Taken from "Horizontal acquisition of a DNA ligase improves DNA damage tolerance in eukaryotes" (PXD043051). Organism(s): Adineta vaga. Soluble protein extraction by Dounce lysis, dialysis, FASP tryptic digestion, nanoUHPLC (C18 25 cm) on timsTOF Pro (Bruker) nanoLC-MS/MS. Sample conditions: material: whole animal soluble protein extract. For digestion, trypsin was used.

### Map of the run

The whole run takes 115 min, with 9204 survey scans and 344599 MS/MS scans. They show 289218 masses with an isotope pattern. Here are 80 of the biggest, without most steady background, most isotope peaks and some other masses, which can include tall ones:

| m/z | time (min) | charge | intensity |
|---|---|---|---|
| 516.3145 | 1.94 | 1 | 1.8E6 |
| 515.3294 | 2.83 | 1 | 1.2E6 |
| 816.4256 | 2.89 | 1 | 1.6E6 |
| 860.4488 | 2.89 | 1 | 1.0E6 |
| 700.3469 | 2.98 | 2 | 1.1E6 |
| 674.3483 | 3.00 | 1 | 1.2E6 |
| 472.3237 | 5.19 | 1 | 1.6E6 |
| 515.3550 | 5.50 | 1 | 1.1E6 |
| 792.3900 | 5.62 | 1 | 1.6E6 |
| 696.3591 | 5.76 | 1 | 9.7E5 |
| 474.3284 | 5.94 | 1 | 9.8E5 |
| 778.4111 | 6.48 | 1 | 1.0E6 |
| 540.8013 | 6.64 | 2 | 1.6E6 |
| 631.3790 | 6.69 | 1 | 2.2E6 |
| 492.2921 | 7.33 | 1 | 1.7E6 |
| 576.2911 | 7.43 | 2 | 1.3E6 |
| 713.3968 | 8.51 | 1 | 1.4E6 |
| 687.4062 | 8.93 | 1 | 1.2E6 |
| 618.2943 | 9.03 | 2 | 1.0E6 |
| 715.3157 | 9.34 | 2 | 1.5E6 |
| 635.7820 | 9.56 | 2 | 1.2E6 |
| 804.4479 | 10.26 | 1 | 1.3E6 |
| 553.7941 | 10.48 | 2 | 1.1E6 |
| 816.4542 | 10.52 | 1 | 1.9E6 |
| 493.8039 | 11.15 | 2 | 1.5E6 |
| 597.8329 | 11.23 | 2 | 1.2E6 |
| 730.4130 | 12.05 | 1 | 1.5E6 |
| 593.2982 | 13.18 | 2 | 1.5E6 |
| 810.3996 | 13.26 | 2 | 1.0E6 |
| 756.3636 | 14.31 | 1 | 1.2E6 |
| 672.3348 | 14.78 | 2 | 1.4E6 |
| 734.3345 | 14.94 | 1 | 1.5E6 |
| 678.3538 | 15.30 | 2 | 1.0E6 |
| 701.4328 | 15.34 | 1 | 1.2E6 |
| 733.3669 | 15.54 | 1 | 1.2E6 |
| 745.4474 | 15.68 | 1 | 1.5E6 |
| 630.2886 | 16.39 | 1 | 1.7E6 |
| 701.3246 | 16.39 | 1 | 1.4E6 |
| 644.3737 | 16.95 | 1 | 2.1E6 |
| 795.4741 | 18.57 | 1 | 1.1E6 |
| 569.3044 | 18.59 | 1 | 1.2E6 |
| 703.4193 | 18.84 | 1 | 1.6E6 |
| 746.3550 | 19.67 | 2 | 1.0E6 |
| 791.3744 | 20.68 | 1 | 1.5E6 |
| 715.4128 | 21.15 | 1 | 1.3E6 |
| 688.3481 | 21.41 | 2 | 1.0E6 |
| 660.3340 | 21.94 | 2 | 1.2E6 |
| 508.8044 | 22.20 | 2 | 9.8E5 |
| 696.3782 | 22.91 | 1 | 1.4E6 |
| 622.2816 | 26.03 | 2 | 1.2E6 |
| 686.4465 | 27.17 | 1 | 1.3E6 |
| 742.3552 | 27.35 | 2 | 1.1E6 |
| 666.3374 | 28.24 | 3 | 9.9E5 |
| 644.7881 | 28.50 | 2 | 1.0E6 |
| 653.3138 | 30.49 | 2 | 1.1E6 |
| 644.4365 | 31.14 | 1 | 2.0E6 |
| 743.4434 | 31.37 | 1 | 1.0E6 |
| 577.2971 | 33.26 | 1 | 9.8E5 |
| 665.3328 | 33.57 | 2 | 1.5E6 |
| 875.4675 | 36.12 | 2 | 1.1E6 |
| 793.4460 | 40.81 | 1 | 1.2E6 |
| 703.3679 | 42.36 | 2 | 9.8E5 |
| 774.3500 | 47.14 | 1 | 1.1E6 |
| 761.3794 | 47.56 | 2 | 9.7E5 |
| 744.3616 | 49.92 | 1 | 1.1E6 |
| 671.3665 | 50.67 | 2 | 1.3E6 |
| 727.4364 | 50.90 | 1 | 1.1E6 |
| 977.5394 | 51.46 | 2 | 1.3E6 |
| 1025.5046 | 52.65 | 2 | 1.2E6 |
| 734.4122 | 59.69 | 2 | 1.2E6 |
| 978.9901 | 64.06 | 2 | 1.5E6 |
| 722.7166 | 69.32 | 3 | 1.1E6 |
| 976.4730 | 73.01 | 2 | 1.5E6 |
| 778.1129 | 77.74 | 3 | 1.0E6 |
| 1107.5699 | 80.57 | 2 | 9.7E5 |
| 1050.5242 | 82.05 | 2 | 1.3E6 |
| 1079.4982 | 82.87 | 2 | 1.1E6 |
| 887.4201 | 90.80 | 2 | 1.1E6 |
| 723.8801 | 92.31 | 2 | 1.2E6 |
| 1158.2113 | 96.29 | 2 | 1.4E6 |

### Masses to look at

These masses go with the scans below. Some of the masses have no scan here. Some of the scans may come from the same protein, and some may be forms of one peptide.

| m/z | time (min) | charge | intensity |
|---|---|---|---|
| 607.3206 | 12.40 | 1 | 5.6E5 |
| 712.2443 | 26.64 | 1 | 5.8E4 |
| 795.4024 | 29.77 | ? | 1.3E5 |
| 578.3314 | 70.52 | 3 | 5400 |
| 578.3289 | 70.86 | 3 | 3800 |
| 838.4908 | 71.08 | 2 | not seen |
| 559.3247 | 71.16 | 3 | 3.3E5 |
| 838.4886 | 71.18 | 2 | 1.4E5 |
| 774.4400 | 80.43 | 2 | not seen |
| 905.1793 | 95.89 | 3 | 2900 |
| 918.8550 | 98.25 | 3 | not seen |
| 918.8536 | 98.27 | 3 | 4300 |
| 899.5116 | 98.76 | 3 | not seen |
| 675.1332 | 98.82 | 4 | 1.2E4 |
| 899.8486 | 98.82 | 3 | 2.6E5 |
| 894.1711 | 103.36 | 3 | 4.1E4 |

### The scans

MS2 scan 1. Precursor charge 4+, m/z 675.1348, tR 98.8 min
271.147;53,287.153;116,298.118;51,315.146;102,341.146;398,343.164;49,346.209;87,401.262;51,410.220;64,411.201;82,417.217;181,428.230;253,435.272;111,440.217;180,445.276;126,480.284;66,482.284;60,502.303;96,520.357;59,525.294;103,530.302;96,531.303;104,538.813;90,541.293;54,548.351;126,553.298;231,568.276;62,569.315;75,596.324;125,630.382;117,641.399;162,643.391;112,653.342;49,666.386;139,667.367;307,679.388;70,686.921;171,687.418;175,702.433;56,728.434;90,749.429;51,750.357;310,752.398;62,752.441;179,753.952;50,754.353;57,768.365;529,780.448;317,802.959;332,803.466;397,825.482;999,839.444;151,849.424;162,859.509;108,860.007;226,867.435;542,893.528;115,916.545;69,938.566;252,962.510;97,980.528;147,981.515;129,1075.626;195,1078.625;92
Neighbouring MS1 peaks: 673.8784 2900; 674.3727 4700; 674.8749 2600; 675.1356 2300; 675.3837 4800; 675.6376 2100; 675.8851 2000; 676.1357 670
Proposed sequence: QWLPAGDVLLTMIAIHLPSPVVAQK
Match confidence: 99%
Source protein: Tr-type G domain-containing protein (IZO911_LOCUS27086, A0A814UJL4, Adineta steineri)
Annotation: y8 at 825.482 | b8 at 867.435 | b7 at 768.365 | int(PAGD) at 341.146 | y15 2+ M+1 at 803.466 | y15 2+ at 802.959 | b7-H2O at 750.357 | b3 at 428.230 | y9 at 938.566 | int(PAGDVL) at 553.298 | y10 at 1075.626 | int(TMIA) at 417.217 | int(PAGDV) at 440.217 | y14 2+ at 752.441 | y13 2+ M+1 at 687.418 | y13 2+ at 686.921 | b8-H2O at 849.424 | y6 at 641.399 | a8 at 839.444 | b9 at 980.528 | y4 at 445.276 | b5 at 596.324 | y12 2+ at 630.382 | a2 at 287.153 | int(IAIH) at 435.272 | y16 2+ at 859.509 | b2 at 315.146 | b9-H2O at 962.510 | y21-NH3 2+ at 1078.625 | y7 at 728.434 | y3 at 346.209 | b3-NH3 at 411.201 | int(PSPVV) at 480.284 | b3-H2O at 410.220 | b2-NH3 at 298.118 | b6 at 653.342 | int(AGDV) at 343.164

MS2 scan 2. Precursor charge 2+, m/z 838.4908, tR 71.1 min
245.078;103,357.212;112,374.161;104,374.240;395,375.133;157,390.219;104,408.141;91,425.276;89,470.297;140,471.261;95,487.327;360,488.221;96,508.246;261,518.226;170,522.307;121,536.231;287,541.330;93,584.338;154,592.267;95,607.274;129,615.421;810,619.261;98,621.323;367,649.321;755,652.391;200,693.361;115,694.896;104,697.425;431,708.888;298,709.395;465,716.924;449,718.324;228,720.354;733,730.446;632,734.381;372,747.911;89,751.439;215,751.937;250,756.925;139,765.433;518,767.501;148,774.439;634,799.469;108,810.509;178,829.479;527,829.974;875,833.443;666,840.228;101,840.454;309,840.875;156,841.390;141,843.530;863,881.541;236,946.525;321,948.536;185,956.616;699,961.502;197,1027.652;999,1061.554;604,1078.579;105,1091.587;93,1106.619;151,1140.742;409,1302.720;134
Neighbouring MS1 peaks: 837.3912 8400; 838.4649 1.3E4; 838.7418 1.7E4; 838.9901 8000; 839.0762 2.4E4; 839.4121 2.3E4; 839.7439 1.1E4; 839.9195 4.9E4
Proposed sequence: KDEYLALLDKLNIK
Match confidence: 99%
Source protein: Tr-type G domain-containing protein (IZO911_LOCUS27086, A0A814UJL4, Adineta steineri)
Annotation: y9 at 1027.652 | p-NH3 2+ at 829.974 | y7 at 843.530 | y5 at 615.421 | b5 at 649.321 | b6 at 720.354 | y8 at 956.616 | b7 at 833.443 | y13 2+ at 774.439 | y6 at 730.446 | b9 at 1061.554 | p-H2O 2+ at 829.479 | b13 2+ at 765.433 | b12 2+ M+1 at 709.395 | y12 2+ at 716.924 | y10 at 1140.742 | y3 at 374.240 | a5 at 621.323 | y4 at 487.327 | b8 at 946.525 | b12 2+ at 708.888 | b4 at 536.231 | b4-H2O at 518.226 | y4-NH3 at 470.297 | b13-NH3 2+ at 756.925 | b11 at 1302.720 | y3-NH3 at 357.212 | int(DE) at 245.078 | int(DEY) at 408.141

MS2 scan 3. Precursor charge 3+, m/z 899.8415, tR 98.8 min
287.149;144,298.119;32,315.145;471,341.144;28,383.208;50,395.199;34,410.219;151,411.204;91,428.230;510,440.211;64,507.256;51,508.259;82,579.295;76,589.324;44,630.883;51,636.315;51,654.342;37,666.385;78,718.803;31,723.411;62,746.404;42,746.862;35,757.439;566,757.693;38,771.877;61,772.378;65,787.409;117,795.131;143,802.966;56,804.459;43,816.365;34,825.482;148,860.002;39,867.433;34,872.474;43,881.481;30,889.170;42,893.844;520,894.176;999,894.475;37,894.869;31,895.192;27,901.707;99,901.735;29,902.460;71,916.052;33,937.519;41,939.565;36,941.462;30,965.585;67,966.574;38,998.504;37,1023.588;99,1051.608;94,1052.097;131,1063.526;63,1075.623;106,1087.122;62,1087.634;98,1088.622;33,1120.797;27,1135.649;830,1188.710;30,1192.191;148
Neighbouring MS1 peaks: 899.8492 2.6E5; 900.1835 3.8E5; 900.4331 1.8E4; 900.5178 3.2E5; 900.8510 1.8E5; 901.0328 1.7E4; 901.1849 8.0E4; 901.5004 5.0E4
The same neutral mass as scan 1, in a different charge state and at about the same time. Shared peaks include scan 1's b2, b3, b8, y8, y10 and y15 2+.
Proposed sequence: QWLPAGDVLLTMIAIHLPSPVVAQK
Match confidence: 90%
Source protein: Tr-type G domain-containing protein (IZO911_LOCUS27086, A0A814UJL4, Adineta steineri)
Annotation: p-NH3 3+ at 894.176 | y22 2+ at 1135.649 | y22 3+ at 757.439 | p-H2O 3+ at 893.844 | b3 at 428.230 | b2 at 315.145 | b3-H2O at 410.219 | y23 2+ at 1192.191 | y8 at 825.482 | a2 at 287.149 | y23 3+ at 795.131 | y10 at 1075.623 | y20 2+ at 1051.608 | b3-NH3 at 411.204 | b4-NH3 at 508.259 | b5-NH3 at 579.295 | y18 2+ at 965.585 | int(PAGDV) at 440.211 | y21 2+ at 1087.122 | y15 2+ at 802.966 | b6-NH3 at 636.315 | b8 at 867.433 | y17 2+ at 916.052 | b2-NH3 at 298.119 | y11 at 1188.710 | int(PAGD) at 341.144

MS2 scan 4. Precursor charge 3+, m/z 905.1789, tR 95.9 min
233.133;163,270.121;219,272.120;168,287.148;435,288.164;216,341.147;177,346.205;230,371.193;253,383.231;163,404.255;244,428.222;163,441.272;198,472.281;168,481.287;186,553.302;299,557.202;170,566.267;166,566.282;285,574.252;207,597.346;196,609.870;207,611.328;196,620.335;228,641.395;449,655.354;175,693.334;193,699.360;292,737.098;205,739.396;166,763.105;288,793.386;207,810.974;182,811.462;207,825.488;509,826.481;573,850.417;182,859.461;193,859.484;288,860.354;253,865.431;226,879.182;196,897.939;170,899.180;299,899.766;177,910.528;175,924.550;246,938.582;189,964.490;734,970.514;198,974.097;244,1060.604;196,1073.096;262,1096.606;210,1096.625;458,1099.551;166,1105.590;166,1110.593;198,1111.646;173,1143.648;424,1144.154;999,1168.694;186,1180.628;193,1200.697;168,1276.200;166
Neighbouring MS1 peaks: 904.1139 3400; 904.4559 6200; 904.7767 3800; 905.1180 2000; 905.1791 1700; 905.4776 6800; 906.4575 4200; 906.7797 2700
Relative to scan 1, this peptide measures about 16.00 Da heavier. Recurring here: that scan's b3, y3, y6, y8 and y9. Moved by the same mass, divided by the ion's charge: scan 1's y15 2+ to 810.974.
Proposed sequence: QWLPAGDVLLTM[Oxidation]IAIHLPSPVVAQK
Match confidence: 90%
Source protein: Tr-type G domain-containing protein (IZO911_LOCUS27086, A0A814UJL4, Adineta steineri)
Annotation: y22 2+ M+1 at 1144.154 | y8 at 825.488 | y6 at 641.395 | a2 at 287.148 | y22 2+ at 1143.648 | p-H2O 3+ at 899.180 | y3 at 346.205 | y9 at 938.582 | y15 2+ at 810.974 | b8-NH3 at 850.417 | y22-CH4SO 2+ at 1111.646 | b3 at 428.222

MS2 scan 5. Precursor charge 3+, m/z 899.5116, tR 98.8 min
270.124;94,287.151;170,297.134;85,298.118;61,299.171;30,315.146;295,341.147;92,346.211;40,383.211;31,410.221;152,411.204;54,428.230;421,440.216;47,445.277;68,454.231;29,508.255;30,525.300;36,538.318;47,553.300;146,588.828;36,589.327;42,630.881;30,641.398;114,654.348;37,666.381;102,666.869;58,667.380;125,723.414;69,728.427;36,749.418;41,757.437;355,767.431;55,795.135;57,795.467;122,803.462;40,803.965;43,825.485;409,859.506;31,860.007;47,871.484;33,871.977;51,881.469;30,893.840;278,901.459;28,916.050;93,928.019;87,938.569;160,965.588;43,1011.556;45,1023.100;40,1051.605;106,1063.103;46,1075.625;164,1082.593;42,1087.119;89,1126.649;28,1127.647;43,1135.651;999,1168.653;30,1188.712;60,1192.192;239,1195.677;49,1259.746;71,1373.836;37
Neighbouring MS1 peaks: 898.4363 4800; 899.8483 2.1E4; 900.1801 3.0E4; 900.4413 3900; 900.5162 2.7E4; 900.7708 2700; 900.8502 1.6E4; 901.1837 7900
Relative to scan 4, this peptide measures about 17.00 Da lighter. The peaks in common include scan 4's y3, y6, y8 and y9.
Proposed sequence: [Gln->pyro-Glu]-QW[Oxidation]LPAGDVLLTMIAIHLPSPVVAQK
Match confidence: 75%
Runners-up: [Gln->pyro-Glu]-QWLP[Oxidation]AGDVLLTMIAIHLPSPVVAQK, probability 10%
Too few site-determining ions to place the modification firmly.
Source protein: Tr-type G domain-containing protein (IZO911_LOCUS27086, A0A814UJL4, Adineta steineri)
Annotation, assuming the first: y22 2+ at 1135.651 | y8 at 825.485 | y22 3+ at 757.437 | y23 2+ at 1192.192 | y10 at 1075.625 | y9 at 938.569 | int(PAGDVL) at 553.300 | y23 3+ M+1 at 795.467 | y6 at 641.398 | y20 2+ at 1051.605 | y17 2+ at 916.050 | int(PAGD) at 341.147 | y21 2+ at 1087.119 | y12 at 1259.746 | y4 at 445.277 | y11 at 1188.712 | y23 3+ at 795.135 | y10 2+ at 538.318 | int(PAGDV) at 440.216 | y16 2+ M+1 at 860.007 | y18 2+ at 965.588 | y3 at 346.211 | y19 2+ at 1023.100 | y7 at 728.427 | y16 2+ at 859.506 | int(VAQ) at 299.171 | y22-H2O 2+ at 1126.649

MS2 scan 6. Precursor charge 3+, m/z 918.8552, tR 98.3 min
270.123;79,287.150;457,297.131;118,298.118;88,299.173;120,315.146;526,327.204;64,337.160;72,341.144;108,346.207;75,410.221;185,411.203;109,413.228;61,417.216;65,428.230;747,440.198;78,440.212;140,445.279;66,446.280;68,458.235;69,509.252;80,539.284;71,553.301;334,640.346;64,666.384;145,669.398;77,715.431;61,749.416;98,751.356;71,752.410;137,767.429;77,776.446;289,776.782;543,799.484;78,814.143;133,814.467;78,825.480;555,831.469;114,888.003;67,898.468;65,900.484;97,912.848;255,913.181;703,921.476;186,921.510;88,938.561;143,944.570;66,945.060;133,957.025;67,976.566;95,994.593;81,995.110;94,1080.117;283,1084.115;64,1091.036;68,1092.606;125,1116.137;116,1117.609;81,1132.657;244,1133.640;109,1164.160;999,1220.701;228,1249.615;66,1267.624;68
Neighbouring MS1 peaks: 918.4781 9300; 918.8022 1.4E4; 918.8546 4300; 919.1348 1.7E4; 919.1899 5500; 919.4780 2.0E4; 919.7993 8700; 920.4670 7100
Relative to scan 1, this peptide measures about 57.03 Da heavier. The peaks in common include that scan's b2, b3, y3, y4, y8 and y9. Shifted by that mass, divided by the ion's charge: that scan's y10 to 1132.657, y13 2+ to 715.431, y15 2+ to 831.469.
Proposed sequence: QWLPAGDVLLTMIAIH[Carbamidomethyl]LPSPVVAQK
Match confidence: 85%
Source protein: Tr-type G domain-containing protein (IZO911_LOCUS27086, A0A814UJL4, Adineta steineri)
Annotation: y22 2+ at 1164.160 | b3 at 428.230 | p-NH3 3+ at 913.181 | y8 at 825.480 | y22 3+ M+1 at 776.782 | b2 at 315.146 | a2 at 287.150 | int(PAGDVL) at 553.301 | y22 3+ at 776.446 | y20 2+ at 1080.117 | p-H2O 3+ at 912.848 | y10 at 1132.657 | y23 2+ at 1220.701 | b3-H2O at 410.221 | y9 at 938.561 | int(PAGDV) at 440.212 | y23 3+ at 814.143 | int(VAQ) at 299.173 | b2-H2O at 297.131 | y15 2+ at 831.469 | b3-NH3 at 411.203 | int(PAGD) at 341.144 | b16-NH3 2+ at 900.484 | b2-NH3 at 298.118 | y3 at 346.207 | b17-NH3 2+ at 957.025 | y16 2+ at 888.003 | y17 2+ at 944.570 | y4 at 445.279 | int(TMIA) at 417.216 | y13 2+ at 715.431

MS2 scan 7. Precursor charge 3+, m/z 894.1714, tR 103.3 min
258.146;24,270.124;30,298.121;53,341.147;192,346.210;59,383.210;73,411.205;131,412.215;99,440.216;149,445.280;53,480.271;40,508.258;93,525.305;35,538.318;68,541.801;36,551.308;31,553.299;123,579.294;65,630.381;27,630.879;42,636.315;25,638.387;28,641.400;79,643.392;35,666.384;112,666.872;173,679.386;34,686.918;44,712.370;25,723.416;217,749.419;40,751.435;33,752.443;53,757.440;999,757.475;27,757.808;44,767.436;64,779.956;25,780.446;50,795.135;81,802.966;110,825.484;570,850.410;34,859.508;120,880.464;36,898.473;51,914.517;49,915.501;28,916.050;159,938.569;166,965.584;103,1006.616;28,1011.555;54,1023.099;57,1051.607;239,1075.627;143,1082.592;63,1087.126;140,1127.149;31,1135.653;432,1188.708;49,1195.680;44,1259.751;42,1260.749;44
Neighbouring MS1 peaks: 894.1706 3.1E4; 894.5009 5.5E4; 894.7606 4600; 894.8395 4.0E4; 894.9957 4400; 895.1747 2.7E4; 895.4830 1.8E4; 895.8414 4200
Against scan 3, the neutral mass is about 17.01 Da lighter. Recurring here: that scan's y15 2+, y17 2+, y18 2+, y20 2+, y21 2+, y22 2+, y22 3+ and y23 3+. Moved by the same mass: scan 3's b8 to 850.410.
Proposed sequence: [Gln->pyro-Glu]-QWLPAGDVLLTMIAIHLPSPVVAQK
Match confidence: 99%
Source protein: Tr-type G domain-containing protein (IZO911_LOCUS27086, A0A814UJL4, Adineta steineri)
Annotation: y22 3+ at 757.440 | y8 at 825.484 | y22 2+ at 1135.653 | y20 2+ at 1051.607 | int(PAGD) at 341.147 | y9 at 938.569 | y17 2+ at 916.050 | int(PAGDV) at 440.216 | y10 at 1075.627 | y21 2+ at 1087.126 | b3 at 411.205 | int(PAGDVL) at 553.299 | y16 2+ at 859.508 | y15 2+ at 802.966 | y18 2+ at 965.584 | b4 at 508.258 | y23 3+ at 795.135 | y6 at 641.400 | a3 at 383.210 | y10 2+ at 538.318 | b5 at 579.294 | y3 at 346.210 | y19 2+ at 1023.099 | b19-H2O 2+ at 1011.555 | y14 2+ at 752.443 | b2 at 298.121 | y4 at 445.280 | y11 at 1188.708 | y12 M+1 at 1260.749 | y13 2+ at 686.918 | y12 at 1259.751 | b8 at 850.410 | y22-NH3 2+ at 1127.149 | a2 at 270.124 | y12 2+ at 630.381 | b6 at 636.315 | y2-NH3 at 258.146

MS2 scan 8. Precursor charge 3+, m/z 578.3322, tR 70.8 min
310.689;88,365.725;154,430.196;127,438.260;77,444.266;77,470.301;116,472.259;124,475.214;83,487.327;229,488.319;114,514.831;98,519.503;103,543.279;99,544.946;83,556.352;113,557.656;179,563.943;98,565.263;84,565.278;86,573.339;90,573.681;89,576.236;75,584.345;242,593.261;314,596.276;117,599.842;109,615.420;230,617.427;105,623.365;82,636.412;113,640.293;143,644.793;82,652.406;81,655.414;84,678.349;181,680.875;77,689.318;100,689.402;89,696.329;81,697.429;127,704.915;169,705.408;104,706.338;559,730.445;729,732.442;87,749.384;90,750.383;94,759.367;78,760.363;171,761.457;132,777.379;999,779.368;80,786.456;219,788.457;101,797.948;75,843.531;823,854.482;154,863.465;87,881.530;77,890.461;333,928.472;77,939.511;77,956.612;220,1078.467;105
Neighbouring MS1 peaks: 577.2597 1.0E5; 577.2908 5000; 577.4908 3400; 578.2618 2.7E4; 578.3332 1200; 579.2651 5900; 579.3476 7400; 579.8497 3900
Compared with scan 2, the neutral mass is about 57.01 Da heavier. The peaks in common include scan 2's y4, y5, y6, y7 and y8. Shifted by that mass: scan 2's b5 to 706.338, b6 to 777.379, b7 to 890.461.
Proposed sequence: K[Carbamidomethyl]DEYLALLDKLNIK
Match confidence: 55%
Runners-up: [Carbamidomethyl]-KDEYLALLDKLNIK, probability 15%
Too few site-determining ions to place the modification firmly.
Source protein: Tr-type G domain-containing protein (IZO911_LOCUS27086, A0A814UJL4, Adineta steineri), if the peptide is right
Annotation, assuming the first: b6 at 777.379 | y7 at 843.531 | y6 at 730.445 | b5 at 706.338 | b7 at 890.461 | b4 at 593.261 | y5 at 615.420 | y4 at 487.327 | y8 at 956.612 | a5 at 678.349 | b6-NH3 at 760.363 | y6 2+ at 365.725 | b3 at 430.196 | y4-NH3 at 470.301 | b5-NH3 at 689.318 | a6 at 749.384 | a4 at 565.263 | y11 2+ at 652.406 | b6-H2O at 759.367 | b4-NH3 at 576.236

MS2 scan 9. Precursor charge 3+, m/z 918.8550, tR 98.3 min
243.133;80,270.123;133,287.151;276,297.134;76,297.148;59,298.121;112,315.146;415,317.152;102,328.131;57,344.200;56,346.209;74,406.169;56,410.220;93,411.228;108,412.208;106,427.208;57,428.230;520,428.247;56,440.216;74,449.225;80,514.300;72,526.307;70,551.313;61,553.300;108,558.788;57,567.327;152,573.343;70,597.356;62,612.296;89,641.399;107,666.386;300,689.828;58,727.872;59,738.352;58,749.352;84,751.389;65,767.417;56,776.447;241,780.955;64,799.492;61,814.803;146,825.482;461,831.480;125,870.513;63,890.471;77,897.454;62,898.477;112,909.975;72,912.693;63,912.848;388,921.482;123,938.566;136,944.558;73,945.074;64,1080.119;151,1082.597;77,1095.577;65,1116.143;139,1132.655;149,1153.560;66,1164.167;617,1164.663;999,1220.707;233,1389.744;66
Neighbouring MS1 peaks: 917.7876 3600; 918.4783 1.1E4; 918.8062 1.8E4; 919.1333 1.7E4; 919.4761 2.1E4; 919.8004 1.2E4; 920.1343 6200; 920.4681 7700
Proposed sequence: QWLPAGDVLLTMIAIH[Carbamidomethyl]LPSPVVAQK
Match confidence: 40%
Source protein: Tr-type G domain-containing protein (IZO911_LOCUS27086, A0A814UJL4, Adineta steineri), if the peptide is right
Annotation: y22 2+ M+1 at 1164.663 | y22 2+ at 1164.167 | b3 at 428.230 | y8 at 825.482 | b2 at 315.146 | p-H2O 3+ at 912.848 | a2 at 287.151 | y22 3+ at 776.447 | y23 2+ at 1220.707 | y20 2+ at 1080.119 | y10 at 1132.655 | y9 at 938.566 | y15 2+ at 831.480 | b2-NH3 at 298.121 | int(PAGDVL) at 553.300 | y6 at 641.399 | b3-H2O at 410.220 | b2-H2O at 297.134 | y3 at 346.209 | int(PAGDV) at 440.216 | y17 2+ at 944.558 | y14 2+ at 780.955 | y4-NH3 at 428.247

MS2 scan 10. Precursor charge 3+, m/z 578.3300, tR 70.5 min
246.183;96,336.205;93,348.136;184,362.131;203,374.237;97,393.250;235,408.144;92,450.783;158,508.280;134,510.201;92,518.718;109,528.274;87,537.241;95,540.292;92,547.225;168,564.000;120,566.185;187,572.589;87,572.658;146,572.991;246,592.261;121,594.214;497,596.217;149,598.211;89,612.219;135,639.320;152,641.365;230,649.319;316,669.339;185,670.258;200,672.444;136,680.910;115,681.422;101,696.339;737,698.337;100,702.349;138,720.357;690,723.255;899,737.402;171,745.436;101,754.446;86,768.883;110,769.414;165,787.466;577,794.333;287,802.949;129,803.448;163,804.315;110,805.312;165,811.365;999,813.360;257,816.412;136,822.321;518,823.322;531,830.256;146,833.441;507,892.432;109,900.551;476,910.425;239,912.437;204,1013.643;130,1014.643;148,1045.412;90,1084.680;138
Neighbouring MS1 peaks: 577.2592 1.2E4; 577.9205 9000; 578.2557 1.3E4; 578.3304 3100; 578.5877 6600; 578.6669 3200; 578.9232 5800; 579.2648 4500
Relative to scan 2, the neutral mass is about 57.00 Da heavier. Recurring here: that scan's b5, b6, b7 and y3. Moved by the same mass, divided by the ion's charge: that scan's b12 2+ to 737.402, y6 to 787.466, y7 to 900.551, y12 2+ to 745.436, y13 2+ to 802.949.
Proposed sequence: KDEYLALLDK[Carbamidomethyl]LNIK
Match confidence: 75%
Source protein: Tr-type G domain-containing protein (IZO911_LOCUS27086, A0A814UJL4, Adineta steineri), if the peptide is right
Annotation: b6 at 720.357 | y6 at 787.466 | b7 at 833.441 | y7 at 900.551 | b5 at 649.319 | p-NH3 3+ M+1 at 572.991 | b12 2+ at 737.402 | y13 2+ M+1 at 803.448 | y7 2+ at 450.783 | y8 M+1 at 1014.643 | p-NH3 3+ at 572.658 | b6-H2O at 702.349 | y9 at 1084.680 | y5 at 672.444 | b7-NH3 at 816.412 | y8 at 1013.643 | y13 2+ at 802.949 | y11 2+ at 680.910 | y12 2+ at 745.436 | y3 at 374.237 | int(DEY) at 408.144 | int(DK[Carbamidomethyl]LN) at 528.274

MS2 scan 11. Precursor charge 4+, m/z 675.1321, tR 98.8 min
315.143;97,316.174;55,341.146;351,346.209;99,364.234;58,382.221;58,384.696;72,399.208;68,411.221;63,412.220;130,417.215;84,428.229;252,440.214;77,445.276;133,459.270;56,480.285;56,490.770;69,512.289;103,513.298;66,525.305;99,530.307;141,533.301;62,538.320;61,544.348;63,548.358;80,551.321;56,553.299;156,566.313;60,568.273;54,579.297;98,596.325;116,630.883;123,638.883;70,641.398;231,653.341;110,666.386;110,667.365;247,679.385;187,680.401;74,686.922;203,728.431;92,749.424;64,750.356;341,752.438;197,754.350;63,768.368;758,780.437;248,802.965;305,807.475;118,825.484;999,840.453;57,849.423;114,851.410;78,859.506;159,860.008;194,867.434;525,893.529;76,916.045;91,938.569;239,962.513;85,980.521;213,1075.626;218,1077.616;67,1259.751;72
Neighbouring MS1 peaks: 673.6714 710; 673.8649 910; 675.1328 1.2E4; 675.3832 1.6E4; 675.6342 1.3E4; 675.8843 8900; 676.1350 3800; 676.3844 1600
Same neutral mass as scan 3, at another charge and at about the same time. The peaks in common include that scan's b2, b3, b8, y8, y10, y15 2+ and y17 2+.
Proposed sequence: QWLPAGDVLLTMIAIHLPSPVVAQK
Match confidence: 99%
Source protein: Tr-type G domain-containing protein (IZO911_LOCUS27086, A0A814UJL4, Adineta steineri)
Annotation: y8 at 825.484 | b7 at 768.368 | b8 at 867.434 | int(PAGD) at 341.146 | b7-H2O at 750.356 | y15 2+ at 802.965 | b3 at 428.229 | y9 at 938.569 | y6 at 641.398 | y10 at 1075.626 | b9 at 980.521 | y13 2+ at 686.922 | y14 2+ at 752.438 | y16 2+ M+1 at 860.008 | y16 2+ at 859.506 | int(PAGDVL) at 553.299 | y4 at 445.276 | y8-H2O at 807.475 | b5 at 596.325 | b8-H2O at 849.423 | b6 at 653.341 | y3 at 346.209 | b5-NH3 at 579.297 | b2 at 315.143 | y7 at 728.431 | y17 2+ at 916.045 | b9-H2O at 962.513 | int(TMIA) at 417.215 | int(PAGDV) at 440.214 | y12 at 1259.751 | y5 at 544.348 | y10 2+ at 538.320 | int(IHL) at 364.234 | int(PSPVV) at 480.285 | int(PSPVVA) at 551.321

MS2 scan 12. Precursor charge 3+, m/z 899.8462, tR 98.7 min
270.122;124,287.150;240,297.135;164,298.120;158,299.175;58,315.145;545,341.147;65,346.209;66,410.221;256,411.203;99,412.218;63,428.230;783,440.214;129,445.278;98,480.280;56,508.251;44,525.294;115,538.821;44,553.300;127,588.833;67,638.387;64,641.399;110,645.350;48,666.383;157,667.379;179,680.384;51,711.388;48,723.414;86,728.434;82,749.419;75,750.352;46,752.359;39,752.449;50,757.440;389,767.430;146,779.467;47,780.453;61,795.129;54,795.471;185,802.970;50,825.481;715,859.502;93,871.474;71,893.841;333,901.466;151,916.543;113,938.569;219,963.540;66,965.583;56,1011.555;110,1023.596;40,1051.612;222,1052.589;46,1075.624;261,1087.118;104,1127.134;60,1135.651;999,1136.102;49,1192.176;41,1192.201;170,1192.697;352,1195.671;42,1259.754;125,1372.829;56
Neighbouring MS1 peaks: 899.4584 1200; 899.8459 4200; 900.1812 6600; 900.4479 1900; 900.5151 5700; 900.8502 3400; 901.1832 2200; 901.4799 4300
Same neutral mass as scan 1, in a different charge state and at about the same time. Recurring here: that scan's y6, y7, y8, y9, y10, y14 2+, y15 2+ and y16 2+.
Proposed sequence: QWLPAGDVLLTMIAIHLPSPVVAQK
Match confidence: 99%
Source protein: Tr-type G domain-containing protein (IZO911_LOCUS27086, A0A814UJL4, Adineta steineri)
Annotation: y22 2+ at 1135.651 | b3 at 428.230 | y8 at 825.481 | b2 at 315.145 | y22 3+ at 757.440 | y23 2+ M+1 at 1192.697 | p-H2O 3+ at 893.841 | y10 at 1075.624 | b3-H2O at 410.221 | a2 at 287.150 | y20 2+ at 1051.612 | y9 at 938.569 | y23 2+ at 1192.201 | b2-H2O at 297.135 | b2-NH3 at 298.120 | int(PAGDV) at 440.214 | int(PAGDVL) at 553.300 | y12 at 1259.754 | y6 at 641.399 | y21 2+ at 1087.118 | b3-NH3 at 411.203 | y4 at 445.278 | y16 2+ at 859.502 | y7 at 728.434 | b16-H2O 2+ at 871.474 | y3 at 346.209 | int(PAGD) at 341.147 | b21 2+ at 1127.134 | y18 2+ at 965.583 | y13 at 1372.829 | int(PSPVV) at 480.280 | y23 3+ at 795.129 | y14 2+ at 752.449 | y15 2+ at 802.970 | b7-H2O at 750.352 | b4-NH3 at 508.251

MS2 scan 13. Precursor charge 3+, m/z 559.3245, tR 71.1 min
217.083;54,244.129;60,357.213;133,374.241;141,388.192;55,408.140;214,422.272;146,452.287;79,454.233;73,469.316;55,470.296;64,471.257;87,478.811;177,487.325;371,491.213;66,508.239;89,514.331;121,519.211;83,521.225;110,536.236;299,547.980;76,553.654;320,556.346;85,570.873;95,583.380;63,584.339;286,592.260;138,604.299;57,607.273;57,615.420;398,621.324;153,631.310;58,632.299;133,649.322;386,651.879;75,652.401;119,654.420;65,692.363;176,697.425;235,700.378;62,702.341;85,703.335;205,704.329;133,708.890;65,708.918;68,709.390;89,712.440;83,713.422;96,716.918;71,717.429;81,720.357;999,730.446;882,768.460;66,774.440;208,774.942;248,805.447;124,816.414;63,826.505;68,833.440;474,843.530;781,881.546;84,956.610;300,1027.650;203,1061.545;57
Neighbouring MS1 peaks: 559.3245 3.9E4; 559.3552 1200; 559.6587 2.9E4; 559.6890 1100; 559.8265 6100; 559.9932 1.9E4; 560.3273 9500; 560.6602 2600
The same neutral mass as scan 2, at another charge and at about the same time. The peaks in common include scan 2's y4, y5, y6, y7, y8, y9, y12 2+ and y13 2+.
Proposed sequence: KDEYLALLDKLNIK
Match confidence: 99%
Source protein: Tr-type G domain-containing protein (IZO911_LOCUS27086, A0A814UJL4, Adineta steineri)
Annotation: b6 at 720.357 | y6 at 730.446 | y7 at 843.530 | b7 at 833.440 | y5 at 615.420 | b5 at 649.322 | y4 at 487.325 | p-NH3 3+ at 553.654 | y8 at 956.610 | b4 at 536.236 | y13 2+ M+1 at 774.942 | int(DEY) at 408.140 | y13 2+ at 774.440 | b6-NH3 at 703.335 | y9 at 1027.650 | y8 2+ at 478.811 | a6 at 692.363 | a5 at 621.324 | y7 2+ at 422.272 | y3 at 374.241 | b5-NH3 at 632.299 | y3-NH3 at 357.213 | a7 at 805.447 | y9 2+ at 514.331 | y11 2+ at 652.401 | int(DEYL) at 521.225 | y6-NH3 at 713.422 | y10 2+ at 570.873 | b12 2+ M+1 at 709.390 | a4 at 508.239 | int(DKLN) at 471.257 | b6-H2O at 702.341 | y6-H2O at 712.440 | b4-NH3 at 519.211 | b11 2+ at 651.879 | y12 2+ at 716.918 | y7-NH3 at 826.505 | b12 2+ at 708.890 | y4-NH3 at 470.296 | b7-NH3 at 816.414 | b12-NH3 2+ at 700.378 | b2 at 244.129 | b5-H2O at 631.310 | b9 at 1061.545 | y4-H2O at 469.316

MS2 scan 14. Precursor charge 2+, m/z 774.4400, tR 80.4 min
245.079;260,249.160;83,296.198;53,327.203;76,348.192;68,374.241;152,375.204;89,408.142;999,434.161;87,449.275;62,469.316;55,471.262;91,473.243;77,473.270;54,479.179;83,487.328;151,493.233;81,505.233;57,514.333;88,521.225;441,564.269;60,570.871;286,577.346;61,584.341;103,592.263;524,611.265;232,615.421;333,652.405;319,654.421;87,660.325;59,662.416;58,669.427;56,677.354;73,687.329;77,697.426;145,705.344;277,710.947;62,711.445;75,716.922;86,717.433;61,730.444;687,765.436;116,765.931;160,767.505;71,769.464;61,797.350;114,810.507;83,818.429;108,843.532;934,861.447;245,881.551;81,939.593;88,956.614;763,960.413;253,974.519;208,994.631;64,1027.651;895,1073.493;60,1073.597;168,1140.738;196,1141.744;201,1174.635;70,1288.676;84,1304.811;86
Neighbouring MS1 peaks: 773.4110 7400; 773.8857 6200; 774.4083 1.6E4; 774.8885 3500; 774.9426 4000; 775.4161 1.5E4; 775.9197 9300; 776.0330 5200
Compared with scan 13, this peptide measures about 128.09 Da lighter. Shared peaks include scan 13's y6, y7, y8, y9, y9 2+, y10 2+, y11 2+ and y12 2+. Moved by the same mass: scan 13's b4 to 408.142 (b3 here), b5 to 521.225 (b4 here), b6 to 592.263 (b5 here), b7 to 705.344 (b6 here).
Proposed sequence: DEYLALLDKLNIK
Match confidence: 99%
Source protein: Tr-type G domain-containing protein (IZO911_LOCUS27086, A0A814UJL4, Adineta steineri)
Annotation: b3 at 408.142 | y7 at 843.532 | y9 at 1027.651 | y8 at 956.614 | y6 at 730.444 | b5 at 592.263 | b4 at 521.225 | y5 at 615.421 | y11 2+ at 652.405 | y10 2+ at 570.871 | b6 at 705.344 | b2 at 245.079 | y10 M+1 at 1141.744 | y10 at 1140.738 | p-NH3 2+ at 765.931 | y3 at 374.241 | y4 at 487.328 | p-H2O 2+ at 765.436 | b7 at 818.429 | y8-NH3 at 939.593 | y9 2+ at 514.333 | y12 2+ at 716.922 | b11 at 1288.676 | a4 at 493.233 | b6-H2O at 687.329 | a6 at 677.354 | b10 at 1174.635 | int(YLA) at 348.192 | a5 at 564.269 | y4-H2O at 469.316

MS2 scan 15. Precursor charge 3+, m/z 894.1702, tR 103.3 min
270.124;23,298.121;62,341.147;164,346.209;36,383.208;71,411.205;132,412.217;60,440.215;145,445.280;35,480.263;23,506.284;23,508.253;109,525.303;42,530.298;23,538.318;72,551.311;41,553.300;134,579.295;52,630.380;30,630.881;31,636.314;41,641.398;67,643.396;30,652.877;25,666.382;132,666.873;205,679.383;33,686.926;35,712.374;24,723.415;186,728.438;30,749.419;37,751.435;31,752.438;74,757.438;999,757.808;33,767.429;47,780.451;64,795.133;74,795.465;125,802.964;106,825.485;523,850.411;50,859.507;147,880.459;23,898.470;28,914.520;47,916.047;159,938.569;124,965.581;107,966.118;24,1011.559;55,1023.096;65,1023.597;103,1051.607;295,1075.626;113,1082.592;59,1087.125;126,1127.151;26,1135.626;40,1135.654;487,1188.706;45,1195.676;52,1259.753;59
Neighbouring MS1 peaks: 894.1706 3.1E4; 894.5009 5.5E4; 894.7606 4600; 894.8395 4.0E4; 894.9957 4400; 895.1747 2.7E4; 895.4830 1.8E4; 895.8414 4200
Same precursor as scan 7 and at about the same time. The peaks in common include scan 7's y17 2+, y18 2+, y19 2+, y20 2+, y21 2+, y22 2+, y22 3+ and y23 3+.
Proposed sequence: [Gln->pyro-Glu]-QWLPAGDVLLTMIAIHLPSPVVAQK
Match confidence: 99%
Source protein: Tr-type G domain-containing protein (IZO911_LOCUS27086, A0A814UJL4, Adineta steineri)
Annotation: y22 3+ at 757.438 | y8 at 825.485 | y22 2+ at 1135.654 | y20 2+ at 1051.607 | int(PAGD) at 341.147 | y17 2+ at 916.047 | y16 2+ at 859.507 | int(PAGDV) at 440.215 | int(PAGDVL) at 553.300 | b3 at 411.205 | y21 2+ at 1087.125 | y23 3+ M+1 at 795.465 | y9 at 938.569 | y10 at 1075.626 | b4 at 508.253 | y18 2+ at 965.581 | y15 2+ at 802.964 | y19 2+ M+1 at 1023.597 | y14 2+ at 752.438 | y23 3+ at 795.133 | y10 2+ at 538.318 | a3 at 383.208 | y6 at 641.398 | y19 2+ at 1023.096 | b2 at 298.121 | y12 at 1259.753 | b19-H2O 2+ at 1011.559 | b5 at 579.295 | b8 at 850.411 | y11 at 1188.706 | b6 at 636.314 | y3 at 346.209 | y4 at 445.280 | y13 2+ at 686.926 | y12 2+ M+1 at 630.881 | y7 at 728.438 | y12 2+ at 630.380 | y22-NH3 2+ at 1127.151 | a4 at 480.263 | a2 at 270.124

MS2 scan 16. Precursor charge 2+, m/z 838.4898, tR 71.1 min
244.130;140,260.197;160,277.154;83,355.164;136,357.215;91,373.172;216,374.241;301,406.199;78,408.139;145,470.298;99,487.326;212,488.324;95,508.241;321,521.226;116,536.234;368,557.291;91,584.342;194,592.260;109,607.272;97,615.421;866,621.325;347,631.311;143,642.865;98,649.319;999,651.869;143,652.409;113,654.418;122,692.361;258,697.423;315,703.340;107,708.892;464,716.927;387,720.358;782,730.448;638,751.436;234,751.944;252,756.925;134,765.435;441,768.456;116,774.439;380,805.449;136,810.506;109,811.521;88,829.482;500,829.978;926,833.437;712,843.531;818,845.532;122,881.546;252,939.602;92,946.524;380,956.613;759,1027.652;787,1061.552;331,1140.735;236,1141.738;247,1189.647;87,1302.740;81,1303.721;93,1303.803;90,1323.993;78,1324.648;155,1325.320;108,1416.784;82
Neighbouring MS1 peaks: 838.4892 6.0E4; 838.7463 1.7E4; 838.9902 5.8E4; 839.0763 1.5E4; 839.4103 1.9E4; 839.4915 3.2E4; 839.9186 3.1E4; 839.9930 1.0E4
The same precursor as scan 2 and at about the same time. Recurring here: that scan's y5, y6, y7, y8, y9, y10, y12 2+ and y13 2+.
Proposed sequence: KDEYLALLDKLNIK
Match confidence: 99%
Source protein: Tr-type G domain-containing protein (IZO911_LOCUS27086, A0A814UJL4, Adineta steineri)
Annotation: b5 at 649.319 | p-NH3 2+ at 829.978 | y5 at 615.421 | y7 at 843.531 | y9 at 1027.652 | b6 at 720.358 | y8 at 956.613 | b7 at 833.437 | y6 at 730.448 | p-H2O 2+ at 829.482 | b12 2+ at 708.892 | b13 2+ at 765.435 | y12 2+ at 716.927 | y13 2+ at 774.439 | b8 at 946.524 | b4 at 536.234 | a5 at 621.325 | b9 at 1061.552 | a4 at 508.241 | y3 at 374.241 | a6 at 692.361 | y10 M+1 at 1141.738 | y10 at 1140.735 | b3 at 373.172 | y4 at 487.326 | y2 at 260.197 | int(DEY) at 408.139 | b5-H2O at 631.311 | b11 2+ at 651.869 | b2 at 244.130 | b3-H2O at 355.164 | a7 at 805.449 | b13-NH3 2+ at 756.925 | int(DEYL) at 521.226 | y11 2+ at 652.409 | y4-NH3 at 470.298 | b11-H2O 2+ at 642.865 | y3-NH3 at 357.215 | y11 at 1303.803 | b10 at 1189.647 | int(YL) at 277.154 | b12 at 1416.784 | b11 at 1302.740 | int(EYL) at 406.199

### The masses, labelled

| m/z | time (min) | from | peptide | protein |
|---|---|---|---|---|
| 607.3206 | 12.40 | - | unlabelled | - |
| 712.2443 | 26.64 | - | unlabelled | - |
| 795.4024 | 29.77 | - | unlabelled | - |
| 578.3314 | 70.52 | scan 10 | KDEYLALLDK[Carbamidomethyl]LNIK (uncertain) | Tr-type G domain-containing protein (A0A814UJL4), if the peptide is right |
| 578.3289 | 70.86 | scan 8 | K[Carbamidomethyl]DEYLALLDKLNIK (uncertain) | Tr-type G domain-containing protein (A0A814UJL4), if the peptide is right |
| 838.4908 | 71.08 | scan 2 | KDEYLALLDKLNIK | Tr-type G domain-containing protein (A0A814UJL4) |
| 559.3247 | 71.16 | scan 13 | KDEYLALLDKLNIK | Tr-type G domain-containing protein (A0A814UJL4) |
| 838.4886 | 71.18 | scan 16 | KDEYLALLDKLNIK | Tr-type G domain-containing protein (A0A814UJL4) |
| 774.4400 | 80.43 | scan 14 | DEYLALLDKLNIK | Tr-type G domain-containing protein (A0A814UJL4) |
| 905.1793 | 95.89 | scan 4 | QWLPAGDVLLTM[Oxidation]IAIHLPSPVVAQK | Tr-type G domain-containing protein (A0A814UJL4) |
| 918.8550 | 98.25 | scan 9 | QWLPAGDVLLTMIAIH[Carbamidomethyl]LPSPVVAQK (only a guess) | Tr-type G domain-containing protein (A0A814UJL4), if the peptide is right |
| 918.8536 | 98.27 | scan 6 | QWLPAGDVLLTMIAIH[Carbamidomethyl]LPSPVVAQK | Tr-type G domain-containing protein (A0A814UJL4) |
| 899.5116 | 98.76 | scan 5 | [Gln->pyro-Glu]-QW[Oxidation]LPAGDVLLTMIAIHLPSPVVAQK (site uncertain) | Tr-type G domain-containing protein (A0A814UJL4) |
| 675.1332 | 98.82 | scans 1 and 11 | QWLPAGDVLLTMIAIHLPSPVVAQK | Tr-type G domain-containing protein (A0A814UJL4) |
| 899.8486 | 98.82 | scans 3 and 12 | QWLPAGDVLLTMIAIHLPSPVVAQK | Tr-type G domain-containing protein (A0A814UJL4) |
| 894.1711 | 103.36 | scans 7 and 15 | [Gln->pyro-Glu]-QWLPAGDVLLTMIAIHLPSPVVAQK | Tr-type G domain-containing protein (A0A814UJL4) |

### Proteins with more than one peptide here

- Scans 1, 2, 3, 4, 5, 6, 7, 11, 12, 13, 14, 15 and 16: 3 peptides of Tr-type G domain-containing protein (IZO911_LOCUS27086, A0A814UJL4, Adineta steineri). These scans cover residues 293-306 and 329-353 of its 845 residues. Scans 8, 9 and 10 may belong here too.